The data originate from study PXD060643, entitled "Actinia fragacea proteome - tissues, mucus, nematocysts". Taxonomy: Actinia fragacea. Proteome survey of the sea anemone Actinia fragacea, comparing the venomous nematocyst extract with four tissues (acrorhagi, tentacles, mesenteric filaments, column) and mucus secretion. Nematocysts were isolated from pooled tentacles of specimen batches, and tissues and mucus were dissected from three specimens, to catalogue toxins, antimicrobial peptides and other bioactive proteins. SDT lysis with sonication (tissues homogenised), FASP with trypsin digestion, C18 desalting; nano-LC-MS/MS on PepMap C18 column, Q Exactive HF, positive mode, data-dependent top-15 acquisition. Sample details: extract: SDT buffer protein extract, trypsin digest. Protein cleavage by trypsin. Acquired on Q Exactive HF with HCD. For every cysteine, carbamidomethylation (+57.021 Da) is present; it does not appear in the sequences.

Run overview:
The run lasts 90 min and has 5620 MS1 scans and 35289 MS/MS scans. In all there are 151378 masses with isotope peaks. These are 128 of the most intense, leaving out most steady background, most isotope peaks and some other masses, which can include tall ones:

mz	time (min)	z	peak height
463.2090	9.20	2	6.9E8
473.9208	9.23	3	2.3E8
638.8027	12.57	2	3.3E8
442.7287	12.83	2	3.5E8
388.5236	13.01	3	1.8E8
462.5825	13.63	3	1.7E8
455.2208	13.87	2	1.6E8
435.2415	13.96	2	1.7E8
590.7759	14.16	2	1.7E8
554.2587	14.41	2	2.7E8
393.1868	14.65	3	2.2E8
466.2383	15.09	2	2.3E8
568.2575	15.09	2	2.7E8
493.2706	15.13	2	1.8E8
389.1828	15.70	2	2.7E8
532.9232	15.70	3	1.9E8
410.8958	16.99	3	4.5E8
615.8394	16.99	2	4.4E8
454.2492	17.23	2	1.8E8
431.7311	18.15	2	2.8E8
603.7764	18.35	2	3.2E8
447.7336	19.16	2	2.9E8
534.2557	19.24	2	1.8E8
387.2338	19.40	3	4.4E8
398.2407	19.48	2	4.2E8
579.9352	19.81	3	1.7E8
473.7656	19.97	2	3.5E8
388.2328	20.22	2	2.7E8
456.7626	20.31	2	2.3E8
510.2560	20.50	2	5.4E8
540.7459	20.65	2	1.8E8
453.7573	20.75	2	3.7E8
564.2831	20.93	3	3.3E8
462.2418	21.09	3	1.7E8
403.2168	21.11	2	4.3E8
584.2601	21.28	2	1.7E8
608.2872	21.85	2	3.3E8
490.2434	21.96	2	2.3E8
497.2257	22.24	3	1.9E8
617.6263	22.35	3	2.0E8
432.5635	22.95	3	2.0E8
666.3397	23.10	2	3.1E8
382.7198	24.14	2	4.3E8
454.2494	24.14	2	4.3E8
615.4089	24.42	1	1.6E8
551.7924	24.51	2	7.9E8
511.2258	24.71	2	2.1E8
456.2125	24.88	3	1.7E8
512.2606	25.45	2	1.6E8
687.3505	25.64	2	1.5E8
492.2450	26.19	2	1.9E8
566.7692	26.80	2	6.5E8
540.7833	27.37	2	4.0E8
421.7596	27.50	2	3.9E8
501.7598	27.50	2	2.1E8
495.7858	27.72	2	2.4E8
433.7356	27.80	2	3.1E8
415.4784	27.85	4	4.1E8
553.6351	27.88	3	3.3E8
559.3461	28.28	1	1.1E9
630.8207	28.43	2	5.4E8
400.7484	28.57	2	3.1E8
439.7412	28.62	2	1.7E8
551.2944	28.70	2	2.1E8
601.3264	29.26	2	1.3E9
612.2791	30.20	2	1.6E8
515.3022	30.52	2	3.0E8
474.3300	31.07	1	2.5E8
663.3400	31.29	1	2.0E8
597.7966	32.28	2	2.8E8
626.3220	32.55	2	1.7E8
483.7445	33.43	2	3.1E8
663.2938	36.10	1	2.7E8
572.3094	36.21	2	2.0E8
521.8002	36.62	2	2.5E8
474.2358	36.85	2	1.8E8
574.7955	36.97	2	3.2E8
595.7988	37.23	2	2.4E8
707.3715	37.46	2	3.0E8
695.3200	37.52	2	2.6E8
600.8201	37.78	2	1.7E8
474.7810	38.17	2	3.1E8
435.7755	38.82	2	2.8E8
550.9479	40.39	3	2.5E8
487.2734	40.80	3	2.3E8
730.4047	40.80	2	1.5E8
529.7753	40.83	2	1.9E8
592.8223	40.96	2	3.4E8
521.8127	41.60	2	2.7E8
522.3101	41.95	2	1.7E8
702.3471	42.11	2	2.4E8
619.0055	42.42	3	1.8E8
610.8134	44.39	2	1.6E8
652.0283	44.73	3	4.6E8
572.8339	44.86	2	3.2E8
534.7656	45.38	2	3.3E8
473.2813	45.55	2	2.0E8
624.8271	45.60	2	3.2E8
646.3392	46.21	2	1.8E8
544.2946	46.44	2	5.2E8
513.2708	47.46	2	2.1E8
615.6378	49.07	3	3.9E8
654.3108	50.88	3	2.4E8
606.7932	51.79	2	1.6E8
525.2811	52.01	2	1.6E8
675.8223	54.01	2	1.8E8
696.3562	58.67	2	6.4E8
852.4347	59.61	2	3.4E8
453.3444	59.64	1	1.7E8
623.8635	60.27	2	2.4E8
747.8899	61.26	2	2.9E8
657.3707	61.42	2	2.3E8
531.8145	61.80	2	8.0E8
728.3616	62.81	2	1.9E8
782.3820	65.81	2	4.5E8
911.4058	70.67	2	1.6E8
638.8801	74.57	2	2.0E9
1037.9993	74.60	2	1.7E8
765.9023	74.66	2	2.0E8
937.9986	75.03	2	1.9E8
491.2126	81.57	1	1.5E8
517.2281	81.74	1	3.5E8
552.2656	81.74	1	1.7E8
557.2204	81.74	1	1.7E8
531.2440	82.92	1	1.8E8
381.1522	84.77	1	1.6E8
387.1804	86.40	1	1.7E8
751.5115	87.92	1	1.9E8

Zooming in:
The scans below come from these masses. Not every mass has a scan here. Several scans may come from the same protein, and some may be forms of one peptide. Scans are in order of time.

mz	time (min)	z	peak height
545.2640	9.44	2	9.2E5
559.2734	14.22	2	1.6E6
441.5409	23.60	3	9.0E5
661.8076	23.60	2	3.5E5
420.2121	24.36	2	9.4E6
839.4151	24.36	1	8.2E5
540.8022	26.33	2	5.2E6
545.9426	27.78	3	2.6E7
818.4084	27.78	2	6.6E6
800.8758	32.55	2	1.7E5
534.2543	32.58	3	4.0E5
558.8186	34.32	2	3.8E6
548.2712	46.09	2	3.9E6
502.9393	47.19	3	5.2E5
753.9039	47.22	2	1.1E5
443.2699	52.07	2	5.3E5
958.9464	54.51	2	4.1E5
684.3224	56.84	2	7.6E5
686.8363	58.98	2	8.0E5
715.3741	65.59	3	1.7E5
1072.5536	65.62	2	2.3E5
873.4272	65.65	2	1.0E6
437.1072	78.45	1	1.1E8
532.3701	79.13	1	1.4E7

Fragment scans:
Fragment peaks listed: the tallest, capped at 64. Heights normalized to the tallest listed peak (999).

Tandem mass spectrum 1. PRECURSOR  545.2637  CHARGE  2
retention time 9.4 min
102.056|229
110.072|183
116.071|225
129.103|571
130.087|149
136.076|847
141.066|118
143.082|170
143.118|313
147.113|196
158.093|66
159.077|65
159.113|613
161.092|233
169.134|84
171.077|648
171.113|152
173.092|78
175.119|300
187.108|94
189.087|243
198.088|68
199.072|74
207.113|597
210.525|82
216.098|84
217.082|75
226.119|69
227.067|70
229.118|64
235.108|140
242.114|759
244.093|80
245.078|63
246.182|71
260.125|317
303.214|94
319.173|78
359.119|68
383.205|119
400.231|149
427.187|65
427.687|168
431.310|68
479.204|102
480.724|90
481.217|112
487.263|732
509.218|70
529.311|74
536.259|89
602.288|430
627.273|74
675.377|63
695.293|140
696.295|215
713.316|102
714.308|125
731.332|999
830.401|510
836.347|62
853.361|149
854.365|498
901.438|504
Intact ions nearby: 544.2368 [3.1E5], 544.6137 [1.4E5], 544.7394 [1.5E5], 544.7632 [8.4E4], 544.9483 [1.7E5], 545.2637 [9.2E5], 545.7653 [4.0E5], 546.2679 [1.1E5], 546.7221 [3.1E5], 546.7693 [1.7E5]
Candidate sequences: {"STAVEDSPQR": "high"}
Source protein: Coiled-coil domain-containing protein CG32809-like isoform X3 (LOC116302944, A0A6P8IMI1, Actinia tenebrosa)
Fragment annotation: 102.056 -> E immonium, 143.118 -> internal AV-28, 158.093 -> y1-17, 161.092 -> a2, 171.077 -> b2-18, 171.113 -> internal AV, 173.092 -> internal TA, 175.119 -> y1, 189.087 -> b2, 217.082 -> internal ED-28, 226.119 -> internal PQ, 227.067 -> internal ED-18, 229.118 -> internal VE, 242.114 -> b3-18, 245.078 -> internal ED, 260.125 -> b3, 383.205 -> y3-17, 400.231 -> y3, 487.263 -> y4, 536.259 -> p-18^2, 602.288 -> y5, 713.316 -> y6-18, 714.308 -> y6-17, 731.332 -> y6, 830.401 -> y7, 901.438 -> y8

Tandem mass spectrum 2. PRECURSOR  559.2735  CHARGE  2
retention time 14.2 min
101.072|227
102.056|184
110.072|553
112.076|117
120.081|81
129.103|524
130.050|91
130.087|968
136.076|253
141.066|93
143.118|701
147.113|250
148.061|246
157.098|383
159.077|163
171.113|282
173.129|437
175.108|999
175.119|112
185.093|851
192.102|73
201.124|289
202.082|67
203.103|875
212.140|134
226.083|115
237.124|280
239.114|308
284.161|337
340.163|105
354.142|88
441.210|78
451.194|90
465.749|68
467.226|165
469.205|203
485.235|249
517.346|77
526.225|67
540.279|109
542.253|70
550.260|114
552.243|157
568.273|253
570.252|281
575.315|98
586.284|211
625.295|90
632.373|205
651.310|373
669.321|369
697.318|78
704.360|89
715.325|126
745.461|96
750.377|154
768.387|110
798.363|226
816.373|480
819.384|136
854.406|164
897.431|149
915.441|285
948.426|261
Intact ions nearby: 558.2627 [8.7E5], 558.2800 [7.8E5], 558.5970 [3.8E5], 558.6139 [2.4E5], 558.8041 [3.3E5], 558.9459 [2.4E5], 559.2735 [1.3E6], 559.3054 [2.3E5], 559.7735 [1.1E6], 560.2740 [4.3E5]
Candidate sequences: {"TTVTETHTVE": "high"}
Source protein: Coiled-coil domain-containing protein CG32809-like isoform X3 (LOC116302944, A0A6P8IMI1, Actinia tenebrosa)
Fragment annotation: 102.056 -> E immonium, 110.072 -> H immonium, 130.050 -> y1-18, 148.061 -> y1, 175.108 -> a2, 185.093 -> b2-18, 203.103 -> b2, 284.161 -> b3-18, 340.163 -> internal THT, 467.226 -> y4-18, 469.205 -> internal TETH, 485.235 -> y4, 568.273 -> y5-18, 586.284 -> y5, 697.318 -> y6-18, 715.325 -> y6, 798.363 -> y7-18, 816.373 -> y7, 897.431 -> y8-18, 915.441 -> y8

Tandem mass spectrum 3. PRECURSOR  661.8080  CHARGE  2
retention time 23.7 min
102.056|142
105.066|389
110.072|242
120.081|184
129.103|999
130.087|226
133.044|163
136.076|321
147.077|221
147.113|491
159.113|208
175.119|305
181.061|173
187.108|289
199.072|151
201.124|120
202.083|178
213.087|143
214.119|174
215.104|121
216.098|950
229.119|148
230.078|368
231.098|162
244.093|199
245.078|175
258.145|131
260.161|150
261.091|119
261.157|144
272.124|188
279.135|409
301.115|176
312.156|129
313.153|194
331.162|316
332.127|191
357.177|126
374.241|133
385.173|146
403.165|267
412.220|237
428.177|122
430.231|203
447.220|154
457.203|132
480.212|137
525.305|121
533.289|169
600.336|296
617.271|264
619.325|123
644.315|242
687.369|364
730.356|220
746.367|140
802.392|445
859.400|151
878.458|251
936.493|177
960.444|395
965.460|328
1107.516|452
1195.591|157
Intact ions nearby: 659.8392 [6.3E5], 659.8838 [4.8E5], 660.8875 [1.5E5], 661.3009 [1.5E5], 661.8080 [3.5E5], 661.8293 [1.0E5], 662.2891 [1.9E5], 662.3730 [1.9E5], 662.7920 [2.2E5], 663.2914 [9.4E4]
Candidate sequences: {"SQFTEIHDSMK": "high"}
Source protein: Coiled-coil domain-containing protein CG32809-like isoform X3 (LOC116302944, A0A6P8IMI1, Actinia tenebrosa)
Fragment annotation: 102.056 -> E immonium, 110.072 -> H immonium, 120.081 -> F immonium, 129.103 -> y1-18, 130.087 -> y1-17, 147.113 -> y1, 199.072 -> b2-17, 216.098 -> b2, 480.212 -> y4, 617.271 -> y5, 730.356 -> y6, 859.400 -> y7, 960.444 -> y8, 1107.516 -> y9
Likely co-fragmented peptide: SVASVTTSSGAIGGK (2+, m/z 661.35): 187.108 -> b2, 258.145 -> b3, 261.157 -> y3, 374.241 -> y4, 878.458 -> y10

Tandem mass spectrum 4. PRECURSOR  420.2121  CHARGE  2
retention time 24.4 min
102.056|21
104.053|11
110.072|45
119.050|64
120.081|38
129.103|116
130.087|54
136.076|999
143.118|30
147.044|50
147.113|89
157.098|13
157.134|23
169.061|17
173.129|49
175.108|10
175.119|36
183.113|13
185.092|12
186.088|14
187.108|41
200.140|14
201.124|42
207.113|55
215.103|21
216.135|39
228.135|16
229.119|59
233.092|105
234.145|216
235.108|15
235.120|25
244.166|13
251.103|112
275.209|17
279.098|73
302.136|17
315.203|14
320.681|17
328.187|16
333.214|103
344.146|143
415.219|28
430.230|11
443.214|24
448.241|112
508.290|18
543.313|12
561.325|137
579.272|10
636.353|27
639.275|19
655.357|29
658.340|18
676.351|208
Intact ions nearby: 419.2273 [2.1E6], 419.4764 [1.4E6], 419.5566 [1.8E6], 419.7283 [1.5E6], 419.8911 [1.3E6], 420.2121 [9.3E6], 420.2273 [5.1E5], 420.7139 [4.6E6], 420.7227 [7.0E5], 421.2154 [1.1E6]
Candidate sequences: {"YDIDVSK": "high"}
Source protein: 60S ribosomal protein L23a-like (LOC116287309, A0A6P8H086, Actinia tenebrosa)
Fragment annotation: 129.103 -> y1-18, 130.087 -> y1-17, 136.076 -> Y immonium, 147.113 -> y1, 187.108 -> internal VS, 201.124 -> internal DI-28, 215.103 -> internal DV, 216.135 -> y2-18, 229.119 -> internal DI, 234.145 -> y2, 251.103 -> a2, 279.098 -> b2, 302.136 -> internal DVS, 315.203 -> y3-18, 328.187 -> internal IDV, 333.214 -> y3, 344.146 -> internal DID, 415.219 -> internal IDVS, 430.230 -> y4-18, 443.214 -> internal DIDV, 448.241 -> y4, 543.313 -> y5-18, 561.325 -> y5, 658.340 -> y6-18, 676.351 -> y6

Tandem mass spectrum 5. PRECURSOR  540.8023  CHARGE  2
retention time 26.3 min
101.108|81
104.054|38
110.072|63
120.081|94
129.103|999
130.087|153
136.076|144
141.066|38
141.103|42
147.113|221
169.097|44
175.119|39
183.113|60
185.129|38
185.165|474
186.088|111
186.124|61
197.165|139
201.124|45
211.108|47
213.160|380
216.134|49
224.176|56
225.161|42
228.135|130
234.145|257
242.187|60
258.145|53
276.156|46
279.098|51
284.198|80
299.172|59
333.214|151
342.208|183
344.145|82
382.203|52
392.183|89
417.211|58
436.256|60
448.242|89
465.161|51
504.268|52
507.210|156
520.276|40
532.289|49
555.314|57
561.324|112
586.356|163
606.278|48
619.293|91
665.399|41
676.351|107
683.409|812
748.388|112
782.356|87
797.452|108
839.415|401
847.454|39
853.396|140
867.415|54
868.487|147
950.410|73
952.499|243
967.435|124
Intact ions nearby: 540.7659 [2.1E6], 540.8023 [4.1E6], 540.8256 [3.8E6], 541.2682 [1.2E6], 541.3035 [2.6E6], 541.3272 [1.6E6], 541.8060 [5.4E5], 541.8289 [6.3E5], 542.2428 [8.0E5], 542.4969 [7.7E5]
Relative to scan 4, the neutral mass is about 241.18 Da heavier. Recurring here: scan 4's y1, y2, y3, y4, y5 and y6. Shifted by that mass: that scan's b2 to 520.276 (b4 here).
Candidate sequences: {"KLYDIDVSK": "high"}
Source protein: 60S ribosomal protein L23a-like (LOC116287309, A0A6P8H086, Actinia tenebrosa)
Fragment annotation: 101.108 -> a1, 129.103 -> y1-18, 130.087 -> y1-17, 136.076 -> Y immonium, 147.113 -> y1, 216.134 -> y2-18, 224.176 -> b2-18, 225.161 -> b2-17, 234.145 -> y2, 242.187 -> b2, 333.214 -> y3, 344.145 -> internal DID, 392.183 -> internal LYD, 448.242 -> y4, 507.210 -> internal YDID, 520.276 -> b4, 532.289 -> p-17^2, 561.324 -> y5, 676.351 -> y6, 748.388 -> b6, 839.415 -> y7, 847.454 -> b7, 952.499 -> y8

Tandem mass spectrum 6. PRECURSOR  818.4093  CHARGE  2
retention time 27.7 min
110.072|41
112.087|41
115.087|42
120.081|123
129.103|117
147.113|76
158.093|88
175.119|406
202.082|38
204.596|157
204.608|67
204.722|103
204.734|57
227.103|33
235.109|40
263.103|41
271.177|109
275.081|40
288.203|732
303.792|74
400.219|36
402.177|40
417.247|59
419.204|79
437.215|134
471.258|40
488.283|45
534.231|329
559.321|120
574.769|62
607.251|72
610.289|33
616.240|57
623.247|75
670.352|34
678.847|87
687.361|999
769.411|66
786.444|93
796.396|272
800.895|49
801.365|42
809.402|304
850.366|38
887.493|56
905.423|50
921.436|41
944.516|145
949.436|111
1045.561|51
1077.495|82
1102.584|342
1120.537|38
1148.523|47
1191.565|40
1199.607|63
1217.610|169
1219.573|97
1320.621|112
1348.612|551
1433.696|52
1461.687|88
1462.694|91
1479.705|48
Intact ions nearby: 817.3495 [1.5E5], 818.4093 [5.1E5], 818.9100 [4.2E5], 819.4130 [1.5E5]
Candidate sequences: {"FDRDGTGTVQAAELR": "high"}
Source protein: Myosin-2 essential light chain-like (LOC116297489, A0A6P8I212, Actinia tenebrosa)
Fragment annotation: 112.087 -> R-17 immonium, 120.081 -> F immonium, 158.093 -> y1-17, 175.119 -> y1, 235.109 -> a2, 263.103 -> b2, 271.177 -> y2-17, 288.203 -> y2, 400.219 -> y3-17, 402.177 -> b3-17, 417.247 -> y3, 419.204 -> b3, 471.258 -> y4-17, 488.283 -> y4, 534.231 -> b4, 559.321 -> y5, 574.769 -> b11^2, 610.289 -> b12^2, 670.352 -> y6-17, 678.847 -> y13-17^2, 687.361 -> y13^2, 786.444 -> y7, 809.402 -> p-18^2, 850.366 -> b8, 887.493 -> y8, 921.436 -> a9, 944.516 -> y9, 949.436 -> b9, 1045.561 -> y10, 1077.495 -> b10, 1102.584 -> y11, 1120.537 -> a11, 1148.523 -> b11, 1199.607 -> y12-18, 1217.610 -> y12, 1219.573 -> b12, 1320.621 -> a13, 1348.612 -> b13, 1433.696 -> a14, 1461.687 -> b14, 1462.694 -> b14 isotope

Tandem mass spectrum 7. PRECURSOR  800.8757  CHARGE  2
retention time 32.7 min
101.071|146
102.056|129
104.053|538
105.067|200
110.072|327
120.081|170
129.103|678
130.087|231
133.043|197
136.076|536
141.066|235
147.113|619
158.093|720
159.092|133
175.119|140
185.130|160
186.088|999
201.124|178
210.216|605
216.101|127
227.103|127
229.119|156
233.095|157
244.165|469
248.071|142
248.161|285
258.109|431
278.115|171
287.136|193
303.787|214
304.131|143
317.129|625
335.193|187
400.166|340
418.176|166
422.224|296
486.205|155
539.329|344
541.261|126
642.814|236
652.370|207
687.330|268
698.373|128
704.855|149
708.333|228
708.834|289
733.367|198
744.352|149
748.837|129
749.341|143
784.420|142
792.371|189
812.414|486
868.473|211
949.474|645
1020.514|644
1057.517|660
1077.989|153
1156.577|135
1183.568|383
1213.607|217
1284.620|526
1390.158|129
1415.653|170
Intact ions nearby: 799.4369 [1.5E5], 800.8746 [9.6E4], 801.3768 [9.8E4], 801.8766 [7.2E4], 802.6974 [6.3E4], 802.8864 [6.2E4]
Candidate sequences: {"NAMTYAHNYLSSTK": "high"}
Source protein: Gelsolin-like protein 1 (LOC116300249, A0A6P8I8P5, Actinia tenebrosa)
Fragment annotation: 104.053 -> M immonium, 110.072 -> H immonium, 129.103 -> y1-18, 130.087 -> y1-17, 136.076 -> Y immonium, 147.113 -> y1, 158.093 -> a2, 186.088 -> b2, 201.124 -> internal LS, 233.095 -> internal MT, 248.161 -> y2, 278.115 -> internal NY, 304.131 -> internal AMT, 317.129 -> b3, 335.193 -> y3, 400.166 -> b4-18, 418.176 -> b4, 422.224 -> y4, 642.814 -> y11^2, 698.373 -> y6, 708.333 -> y12^2, 708.834 -> y12^2 isotope, 812.414 -> y7, 949.474 -> y8, 1020.514 -> y9, 1183.568 -> y10, 1284.620 -> y11, 1415.653 -> y12

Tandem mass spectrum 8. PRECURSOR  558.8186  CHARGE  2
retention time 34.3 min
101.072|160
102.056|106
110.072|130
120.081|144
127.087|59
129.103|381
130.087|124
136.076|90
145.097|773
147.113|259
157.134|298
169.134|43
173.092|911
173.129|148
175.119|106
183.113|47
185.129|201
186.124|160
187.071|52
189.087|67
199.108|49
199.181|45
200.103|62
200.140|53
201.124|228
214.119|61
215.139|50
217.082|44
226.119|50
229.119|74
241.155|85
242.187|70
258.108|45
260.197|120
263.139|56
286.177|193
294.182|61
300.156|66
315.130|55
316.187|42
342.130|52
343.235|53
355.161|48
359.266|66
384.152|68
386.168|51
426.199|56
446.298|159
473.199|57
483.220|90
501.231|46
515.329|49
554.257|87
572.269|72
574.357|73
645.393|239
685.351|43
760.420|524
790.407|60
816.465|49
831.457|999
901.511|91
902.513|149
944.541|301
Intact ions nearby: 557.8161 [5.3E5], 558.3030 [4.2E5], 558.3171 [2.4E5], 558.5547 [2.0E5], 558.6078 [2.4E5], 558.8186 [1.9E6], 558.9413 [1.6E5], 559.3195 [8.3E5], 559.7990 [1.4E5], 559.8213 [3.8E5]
Candidate sequences: {"TAIADAQSVIK": "high"}
Source protein: Uncharacterized protein LOC116305247 (LOC116305247, A0A6P8IUJ8, Actinia tenebrosa)
Fragment annotation: 101.072 -> Q immonium, 129.103 -> y1-18, 130.087 -> y1-17, 145.097 -> a2, 147.113 -> y1, 157.134 -> internal AI-28, 173.092 -> b2, 185.129 -> internal AI, 187.071 -> internal AD, 200.103 -> internal AQ, 242.187 -> y2-18, 258.108 -> internal ADA, 260.197 -> y2, 286.177 -> b3, 300.156 -> internal IAD, 315.130 -> internal DAQ, 359.266 -> y3, 386.168 -> internal ADAQ, 446.298 -> y4, 574.357 -> y5, 645.393 -> y6, 760.420 -> y7, 831.457 -> y8, 944.541 -> y9

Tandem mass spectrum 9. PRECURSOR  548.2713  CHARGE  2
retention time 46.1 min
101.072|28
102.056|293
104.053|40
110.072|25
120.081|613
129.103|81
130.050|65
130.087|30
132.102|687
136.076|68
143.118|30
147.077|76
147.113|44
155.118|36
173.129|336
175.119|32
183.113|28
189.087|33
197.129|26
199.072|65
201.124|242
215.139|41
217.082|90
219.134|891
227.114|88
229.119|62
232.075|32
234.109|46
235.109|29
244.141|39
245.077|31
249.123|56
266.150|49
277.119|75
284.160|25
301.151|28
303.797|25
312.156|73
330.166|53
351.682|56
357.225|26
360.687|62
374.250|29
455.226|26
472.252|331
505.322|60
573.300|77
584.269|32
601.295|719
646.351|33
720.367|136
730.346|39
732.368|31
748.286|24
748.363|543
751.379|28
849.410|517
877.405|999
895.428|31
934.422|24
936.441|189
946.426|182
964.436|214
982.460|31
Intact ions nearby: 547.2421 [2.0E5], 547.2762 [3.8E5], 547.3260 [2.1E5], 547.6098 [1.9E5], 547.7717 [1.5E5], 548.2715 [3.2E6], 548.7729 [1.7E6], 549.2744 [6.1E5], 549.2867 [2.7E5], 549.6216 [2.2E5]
Candidate sequences: {"SRIDEFESL": "high"}
Source protein: Radixin-like (LOC116291125, A0A6P8HCD8, Actinia tenebrosa)
Fragment annotation: 102.056 -> E immonium, 120.081 -> F immonium, 132.102 -> y1, 189.087 -> internal ES-28, 199.072 -> internal ES-18, 201.124 -> y2-18, 217.082 -> internal ES, 219.134 -> y2, 227.114 -> b2-17, 229.119 -> internal ID, 244.141 -> b2, 245.077 -> internal DE, 249.123 -> internal EF-28, 277.119 -> internal EF, 301.151 -> b5^2, 330.166 -> y3-18, 357.225 -> b3, 455.226 -> b4-17, 472.252 -> b4, 573.300 -> a5, 584.269 -> b5-17, 601.295 -> b5, 720.367 -> a6, 730.346 -> b6-18, 748.363 -> b6, 849.410 -> a7, 877.405 -> b7, 936.441 -> a8, 946.426 -> b8-18, 964.436 -> b8

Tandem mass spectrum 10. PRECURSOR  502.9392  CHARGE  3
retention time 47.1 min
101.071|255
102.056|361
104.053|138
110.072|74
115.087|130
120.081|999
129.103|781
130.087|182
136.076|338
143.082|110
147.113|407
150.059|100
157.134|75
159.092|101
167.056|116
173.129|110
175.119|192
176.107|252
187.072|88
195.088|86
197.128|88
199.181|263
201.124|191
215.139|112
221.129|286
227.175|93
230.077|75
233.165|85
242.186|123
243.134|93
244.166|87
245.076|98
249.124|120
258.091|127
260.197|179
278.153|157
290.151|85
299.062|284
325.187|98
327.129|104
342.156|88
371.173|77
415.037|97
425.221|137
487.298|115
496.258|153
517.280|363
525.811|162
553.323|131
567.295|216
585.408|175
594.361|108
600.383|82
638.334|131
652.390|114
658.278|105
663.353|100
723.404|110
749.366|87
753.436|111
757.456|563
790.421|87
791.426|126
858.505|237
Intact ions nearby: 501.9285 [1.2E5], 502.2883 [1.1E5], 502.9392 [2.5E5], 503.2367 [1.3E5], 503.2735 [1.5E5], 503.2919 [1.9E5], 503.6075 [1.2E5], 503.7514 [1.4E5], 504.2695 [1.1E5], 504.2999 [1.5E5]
Candidate sequences: {"EGALKLEQAAAFMK": "high"}
Source protein: COMM domain-containing protein 1 (LOC116287584, A0A6P8HC97, Actinia tenebrosa)
Fragment annotation: 101.071 -> Q immonium, 102.056 -> a1, 104.053 -> M immonium, 120.081 -> F immonium, 129.103 -> y1-18, 130.087 -> y1-17, 147.113 -> y1, 187.072 -> b2, 278.153 -> y2, 290.151 -> internal AAF, 425.221 -> y3, 496.258 -> y4, 567.295 -> y5, 594.361 -> b6-18, 638.334 -> y6, 723.404 -> b7-18, 749.366 -> y7-17

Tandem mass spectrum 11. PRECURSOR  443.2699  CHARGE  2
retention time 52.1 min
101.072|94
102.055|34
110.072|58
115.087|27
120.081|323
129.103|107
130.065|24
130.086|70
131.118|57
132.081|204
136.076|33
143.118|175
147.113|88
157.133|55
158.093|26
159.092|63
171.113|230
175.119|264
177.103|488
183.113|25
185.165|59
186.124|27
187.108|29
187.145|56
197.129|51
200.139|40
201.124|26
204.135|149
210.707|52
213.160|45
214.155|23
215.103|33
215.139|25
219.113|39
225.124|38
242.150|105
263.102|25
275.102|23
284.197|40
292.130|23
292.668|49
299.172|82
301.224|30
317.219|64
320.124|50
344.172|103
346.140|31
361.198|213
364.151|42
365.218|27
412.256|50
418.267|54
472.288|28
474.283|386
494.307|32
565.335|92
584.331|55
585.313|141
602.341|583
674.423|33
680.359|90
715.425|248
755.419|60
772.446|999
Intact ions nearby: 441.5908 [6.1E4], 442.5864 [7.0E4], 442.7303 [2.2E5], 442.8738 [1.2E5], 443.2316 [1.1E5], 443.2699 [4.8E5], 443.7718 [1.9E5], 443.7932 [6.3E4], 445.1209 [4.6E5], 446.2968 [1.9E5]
Candidate sequences: {"LGLQIWR": "high"}
Source protein: Gelsolin-like protein 1 (LOC116300249, A0A6P8I8P5, Actinia tenebrosa)
Fragment annotation: 101.072 -> Q immonium, 143.118 -> a2, 158.093 -> y1-17, 159.092 -> W immonium, 171.113 -> b2, 175.119 -> y1, 214.155 -> internal LQ-28, 242.150 -> internal LQ, 284.197 -> b3, 299.172 -> internal GLQ, 344.172 -> y2-17, 361.198 -> y2, 412.256 -> b4, 474.283 -> y3, 584.331 -> y4-18, 585.313 -> y4-17, 602.341 -> y4, 715.425 -> y5, 755.419 -> y6-17, 772.446 -> y6

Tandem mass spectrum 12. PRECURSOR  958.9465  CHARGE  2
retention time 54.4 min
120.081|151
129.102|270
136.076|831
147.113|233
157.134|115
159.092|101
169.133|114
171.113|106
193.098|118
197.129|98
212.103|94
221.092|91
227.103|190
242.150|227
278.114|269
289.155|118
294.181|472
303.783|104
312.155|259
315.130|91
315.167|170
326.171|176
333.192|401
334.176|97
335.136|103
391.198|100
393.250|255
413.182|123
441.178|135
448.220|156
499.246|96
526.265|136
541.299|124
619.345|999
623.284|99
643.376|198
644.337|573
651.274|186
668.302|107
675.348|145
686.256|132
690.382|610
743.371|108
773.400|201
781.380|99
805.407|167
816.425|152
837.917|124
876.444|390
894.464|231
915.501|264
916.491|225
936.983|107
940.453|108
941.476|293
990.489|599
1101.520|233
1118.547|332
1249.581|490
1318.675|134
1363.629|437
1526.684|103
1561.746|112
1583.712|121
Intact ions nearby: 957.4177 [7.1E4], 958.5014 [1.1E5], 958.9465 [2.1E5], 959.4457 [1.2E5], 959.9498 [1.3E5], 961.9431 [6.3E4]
Candidate sequences: {"IGYGYNMQNADAPEVFK": "high"}
Source protein: Uncharacterized protein LOC116305247 (LOC116305247, A0A6P8IUJ8, Actinia tenebrosa)
Fragment annotation: 120.081 -> F immonium, 129.102 -> y1-18, 136.076 -> Y immonium, 147.113 -> y1, 171.113 -> b2, 193.098 -> internal GY-28, 221.092 -> internal GY, 227.103 -> internal PE, 278.114 -> internal YN, 294.181 -> y2, 326.171 -> internal PEV, 334.176 -> b3, 335.136 -> internal GYN, 391.198 -> b4, 393.250 -> y3, 441.178 -> internal GYGY, 619.345 -> y5, 651.274 -> b6-17, 668.302 -> b6, 690.382 -> y6, 805.407 -> y7, 876.444 -> y8, 990.489 -> y9, 1101.520 -> y10-17, 1118.547 -> y10, 1249.581 -> y11, 1363.629 -> y12, 1526.684 -> y13, 1583.712 -> y14

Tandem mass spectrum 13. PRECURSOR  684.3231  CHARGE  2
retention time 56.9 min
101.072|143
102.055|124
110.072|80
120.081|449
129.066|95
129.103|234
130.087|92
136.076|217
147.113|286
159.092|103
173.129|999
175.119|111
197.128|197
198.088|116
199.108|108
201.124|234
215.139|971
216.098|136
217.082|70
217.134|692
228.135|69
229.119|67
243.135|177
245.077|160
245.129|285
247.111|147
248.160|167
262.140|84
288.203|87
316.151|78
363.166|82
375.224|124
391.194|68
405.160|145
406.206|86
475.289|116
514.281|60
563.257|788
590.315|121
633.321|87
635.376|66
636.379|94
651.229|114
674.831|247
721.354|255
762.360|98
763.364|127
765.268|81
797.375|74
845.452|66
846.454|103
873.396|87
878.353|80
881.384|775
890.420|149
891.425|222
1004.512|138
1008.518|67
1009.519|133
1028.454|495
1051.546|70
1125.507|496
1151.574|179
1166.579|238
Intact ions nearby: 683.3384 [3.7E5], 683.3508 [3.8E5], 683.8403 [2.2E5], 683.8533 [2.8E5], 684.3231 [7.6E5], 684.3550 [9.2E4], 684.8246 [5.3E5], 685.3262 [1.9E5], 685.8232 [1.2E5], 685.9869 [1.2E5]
Candidate sequences: {"EIPFCMDNLTK": "high"}
Source protein: Gelsolin-like protein 1 (LOC116300249, A0A6P8I8P5, Actinia tenebrosa)
Fragment annotation: 102.055 -> a1, 120.081 -> F immonium, 129.103 -> y1-18, 130.087 -> y1-17, 147.113 -> y1, 215.139 -> a2, 217.134 -> internal PF-28, 228.135 -> internal NL, 243.135 -> b2, 245.129 -> internal PF, 248.160 -> y2, 405.160 -> internal PFC, 475.289 -> y4, 563.257 -> y9^2, 590.315 -> y5, 651.229 -> internal PFCMD, 721.354 -> y6, 765.268 -> internal PFCMDN, 881.384 -> y7, 1028.454 -> y8, 1125.507 -> y9

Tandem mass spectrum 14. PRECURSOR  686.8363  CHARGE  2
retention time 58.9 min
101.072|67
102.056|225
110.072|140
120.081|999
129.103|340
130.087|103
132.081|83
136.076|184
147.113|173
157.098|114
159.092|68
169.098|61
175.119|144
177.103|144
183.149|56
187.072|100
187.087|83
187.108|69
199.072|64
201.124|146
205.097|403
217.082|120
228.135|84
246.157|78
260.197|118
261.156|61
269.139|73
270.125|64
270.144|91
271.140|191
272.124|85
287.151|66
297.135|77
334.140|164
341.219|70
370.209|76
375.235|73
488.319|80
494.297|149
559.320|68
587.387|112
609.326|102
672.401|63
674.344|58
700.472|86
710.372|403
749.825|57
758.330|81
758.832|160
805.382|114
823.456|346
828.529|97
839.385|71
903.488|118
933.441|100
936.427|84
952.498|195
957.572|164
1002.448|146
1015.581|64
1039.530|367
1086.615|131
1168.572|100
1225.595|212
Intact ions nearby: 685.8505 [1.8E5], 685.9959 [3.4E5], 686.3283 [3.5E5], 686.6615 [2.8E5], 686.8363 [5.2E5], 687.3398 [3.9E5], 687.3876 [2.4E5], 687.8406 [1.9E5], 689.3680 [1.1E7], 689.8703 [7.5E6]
Candidate sequences: {"FGESEITDSFLK": "high"}
Source protein: COMM domain-containing protein 1 (LOC116287584, A0A6P8HC97, Actinia tenebrosa)
Fragment annotation: 102.056 -> E immonium, 120.081 -> F immonium, 129.103 -> y1-18, 130.087 -> y1-17, 147.113 -> y1, 177.103 -> a2, 187.072 -> internal GE, 187.087 -> b2-18, 199.072 -> internal ES-18, 205.097 -> b2, 217.082 -> internal ES, 260.197 -> y2, 334.140 -> b3, 494.297 -> y4, 609.326 -> y5, 710.372 -> y6, 823.456 -> y7, 952.498 -> y8, 1039.530 -> y9, 1168.572 -> y10, 1225.595 -> y11

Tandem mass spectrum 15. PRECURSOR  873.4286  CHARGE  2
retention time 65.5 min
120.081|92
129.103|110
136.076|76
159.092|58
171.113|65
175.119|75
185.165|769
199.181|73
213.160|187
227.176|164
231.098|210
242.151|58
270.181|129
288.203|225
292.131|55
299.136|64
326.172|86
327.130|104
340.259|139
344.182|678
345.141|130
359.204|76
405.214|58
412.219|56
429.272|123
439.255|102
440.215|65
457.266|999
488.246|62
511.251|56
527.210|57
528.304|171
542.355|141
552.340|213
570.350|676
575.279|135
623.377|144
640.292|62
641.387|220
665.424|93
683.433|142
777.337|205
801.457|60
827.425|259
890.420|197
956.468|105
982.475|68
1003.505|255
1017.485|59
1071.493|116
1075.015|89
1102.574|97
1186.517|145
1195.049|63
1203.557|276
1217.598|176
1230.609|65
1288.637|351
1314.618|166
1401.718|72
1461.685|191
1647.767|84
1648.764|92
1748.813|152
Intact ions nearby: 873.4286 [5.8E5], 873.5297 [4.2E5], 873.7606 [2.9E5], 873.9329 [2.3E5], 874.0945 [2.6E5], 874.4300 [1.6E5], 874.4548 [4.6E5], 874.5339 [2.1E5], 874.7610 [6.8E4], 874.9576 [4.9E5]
Candidate sequences: {"ESGAIADVLLSDGDDIR": "fairly high"}
Source protein: Persulfide dioxygenase ETHE1, mitochondrial (LOC116287652, A0A6P8H1C3, Actinia tenebrosa)
Fragment annotation: 175.119 -> y1, 242.151 -> internal GAI, 288.203 -> y2, 327.130 -> b4-18, 345.141 -> b4, 440.215 -> b5-18, 511.251 -> b6-18, 575.279 -> y5, 777.337 -> y7, 890.420 -> y8, 1003.505 -> y9, 1102.574 -> y10, 1217.598 -> y11, 1288.637 -> y12, 1401.718 -> y13

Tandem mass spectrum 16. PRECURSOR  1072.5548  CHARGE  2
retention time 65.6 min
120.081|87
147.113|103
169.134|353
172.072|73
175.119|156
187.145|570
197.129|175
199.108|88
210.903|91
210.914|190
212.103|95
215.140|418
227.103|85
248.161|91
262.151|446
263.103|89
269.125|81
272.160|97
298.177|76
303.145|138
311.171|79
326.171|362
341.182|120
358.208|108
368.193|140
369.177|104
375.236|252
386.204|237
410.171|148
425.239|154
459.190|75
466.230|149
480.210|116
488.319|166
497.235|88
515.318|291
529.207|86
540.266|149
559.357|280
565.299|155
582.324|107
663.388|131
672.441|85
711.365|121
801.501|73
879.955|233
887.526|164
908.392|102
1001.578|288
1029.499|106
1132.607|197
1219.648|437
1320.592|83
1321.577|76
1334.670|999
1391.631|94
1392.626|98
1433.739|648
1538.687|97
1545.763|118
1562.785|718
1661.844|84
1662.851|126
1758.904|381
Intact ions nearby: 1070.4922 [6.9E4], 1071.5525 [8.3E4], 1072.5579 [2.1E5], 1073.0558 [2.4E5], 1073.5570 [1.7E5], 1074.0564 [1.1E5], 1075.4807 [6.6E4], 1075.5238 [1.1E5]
Candidate sequences: {"TIGNPVEVDSMNSQLALISR": "high"}
Source protein: Coiled-coil domain-containing protein CG32809-like isoform X3 (LOC116302944, A0A6P8IMI1, Actinia tenebrosa)
Fragment annotation: 172.072 -> internal GN, 175.119 -> y1, 187.145 -> a2, 197.129 -> b2-18, 212.103 -> internal NP, 215.140 -> b2, 262.151 -> y2, 269.125 -> internal GNP, 272.160 -> b3, 311.171 -> internal NPV, 326.171 -> internal PVE, 358.208 -> y3-17, 368.193 -> b4-18, 369.177 -> b4-17, 375.236 -> y3, 386.204 -> b4, 425.239 -> internal PVEV, 466.230 -> b5-17, 488.319 -> y4, 540.266 -> internal PVEVD, 559.357 -> y5, 565.299 -> b6-17, 582.324 -> b6, 672.441 -> y6, 711.365 -> b7, 879.955 -> y16^2, 887.526 -> y8, 1001.578 -> y9, 1132.607 -> y10, 1219.648 -> y11, 1334.670 -> y12, 1433.739 -> y13, 1545.763 -> y14-17, 1562.785 -> y14, 1661.844 -> y15, 1662.851 -> y15 isotope, 1758.904 -> y16

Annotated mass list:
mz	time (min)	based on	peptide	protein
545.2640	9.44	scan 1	STAVEDSPQR	Coiled-coil domain-containing protein CG32809-like isoform X3 (A0A6P8IMI1)
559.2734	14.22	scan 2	TTVTETHTVE	Coiled-coil domain-containing protein CG32809-like isoform X3 (A0A6P8IMI1)
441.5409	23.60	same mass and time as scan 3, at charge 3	SQFTEIHDSMK	Coiled-coil domain-containing protein CG32809-like isoform X3 (A0A6P8IMI1)
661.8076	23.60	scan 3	SQFTEIHDSMK	Coiled-coil domain-containing protein CG32809-like isoform X3 (A0A6P8IMI1)
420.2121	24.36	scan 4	YDIDVSK	60S ribosomal protein L23a-like (A0A6P8H086)
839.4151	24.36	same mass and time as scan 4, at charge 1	YDIDVSK	60S ribosomal protein L23a-like (A0A6P8H086)
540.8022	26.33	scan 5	KLYDIDVSK	60S ribosomal protein L23a-like (A0A6P8H086)
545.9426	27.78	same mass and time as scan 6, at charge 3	FDRDGTGTVQAAELR	Myosin-2 essential light chain-like (A0A6P8I212)
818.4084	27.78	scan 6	FDRDGTGTVQAAELR	Myosin-2 essential light chain-like (A0A6P8I212)
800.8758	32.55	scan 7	NAMTYAHNYLSSTK	Gelsolin-like protein 1 (A0A6P8I8P5)
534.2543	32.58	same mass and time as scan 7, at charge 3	NAMTYAHNYLSSTK	Gelsolin-like protein 1 (A0A6P8I8P5)
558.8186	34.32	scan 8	TAIADAQSVIK	Uncharacterized protein LOC116305247 (A0A6P8IUJ8)
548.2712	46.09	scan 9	SRIDEFESL	Radixin-like (A0A6P8HCD8)
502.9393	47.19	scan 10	EGALKLEQAAAFMK	COMM domain-containing protein 1 (A0A6P8HC97)
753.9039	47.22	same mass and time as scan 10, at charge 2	EGALKLEQAAAFMK	COMM domain-containing protein 1 (A0A6P8HC97)
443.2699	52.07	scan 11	LGLQIWR	Gelsolin-like protein 1 (A0A6P8I8P5)
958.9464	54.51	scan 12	IGYGYNMQNADAPEVFK	Uncharacterized protein LOC116305247 (A0A6P8IUJ8)
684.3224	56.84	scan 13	EIPFCMDNLTK	Gelsolin-like protein 1 (A0A6P8I8P5)
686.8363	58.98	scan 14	FGESEITDSFLK	COMM domain-containing protein 1 (A0A6P8HC97)
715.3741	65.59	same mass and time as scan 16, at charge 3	TIGNPVEVDSMNSQLALISR	Coiled-coil domain-containing protein CG32809-like isoform X3 (A0A6P8IMI1)
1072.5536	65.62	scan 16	TIGNPVEVDSMNSQLALISR	Coiled-coil domain-containing protein CG32809-like isoform X3 (A0A6P8IMI1)
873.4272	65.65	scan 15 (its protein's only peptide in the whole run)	ESGAIADVLLSDGDDIR	Persulfide dioxygenase ETHE1, mitochondrial (A0A6P8H1C3) (rests on one peptide)
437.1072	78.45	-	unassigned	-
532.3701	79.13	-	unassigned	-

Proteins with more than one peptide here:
- Scans 1, 2, 3 and 16: 4 peptides of Coiled-coil domain-containing protein CG32809-like isoform X3 (LOC116302944, A0A6P8IMI1, Actinia tenebrosa). These scans cover residues 316-325, 607-616, 659-678 and 685-695 of its 800 residues.
- Scans 4 and 5: 2 peptides of 60S ribosomal protein L23a-like (LOC116287309, A0A6P8H086, Actinia tenebrosa). These scans cover residues 116-124 of its 157 residues.
- Scans 7, 11 and 13: 3 peptides of Gelsolin-like protein 1 (LOC116300249, A0A6P8I8P5, Actinia tenebrosa). These scans cover residues 43-49, 180-190 and 331-344 of its 366 residues.
- Scans 8 and 12: 2 peptides of Uncharacterized protein LOC116305247 (LOC116305247, A0A6P8IUJ8, Actinia tenebrosa). These scans cover residues 49-65 and 110-120 of its 307 residues.
- Scans 10 and 14: 2 peptides of COMM domain-containing protein 1 (LOC116287584, A0A6P8HC97, Actinia tenebrosa). These scans cover residues 24-35 and 83-96 of its 197 residues.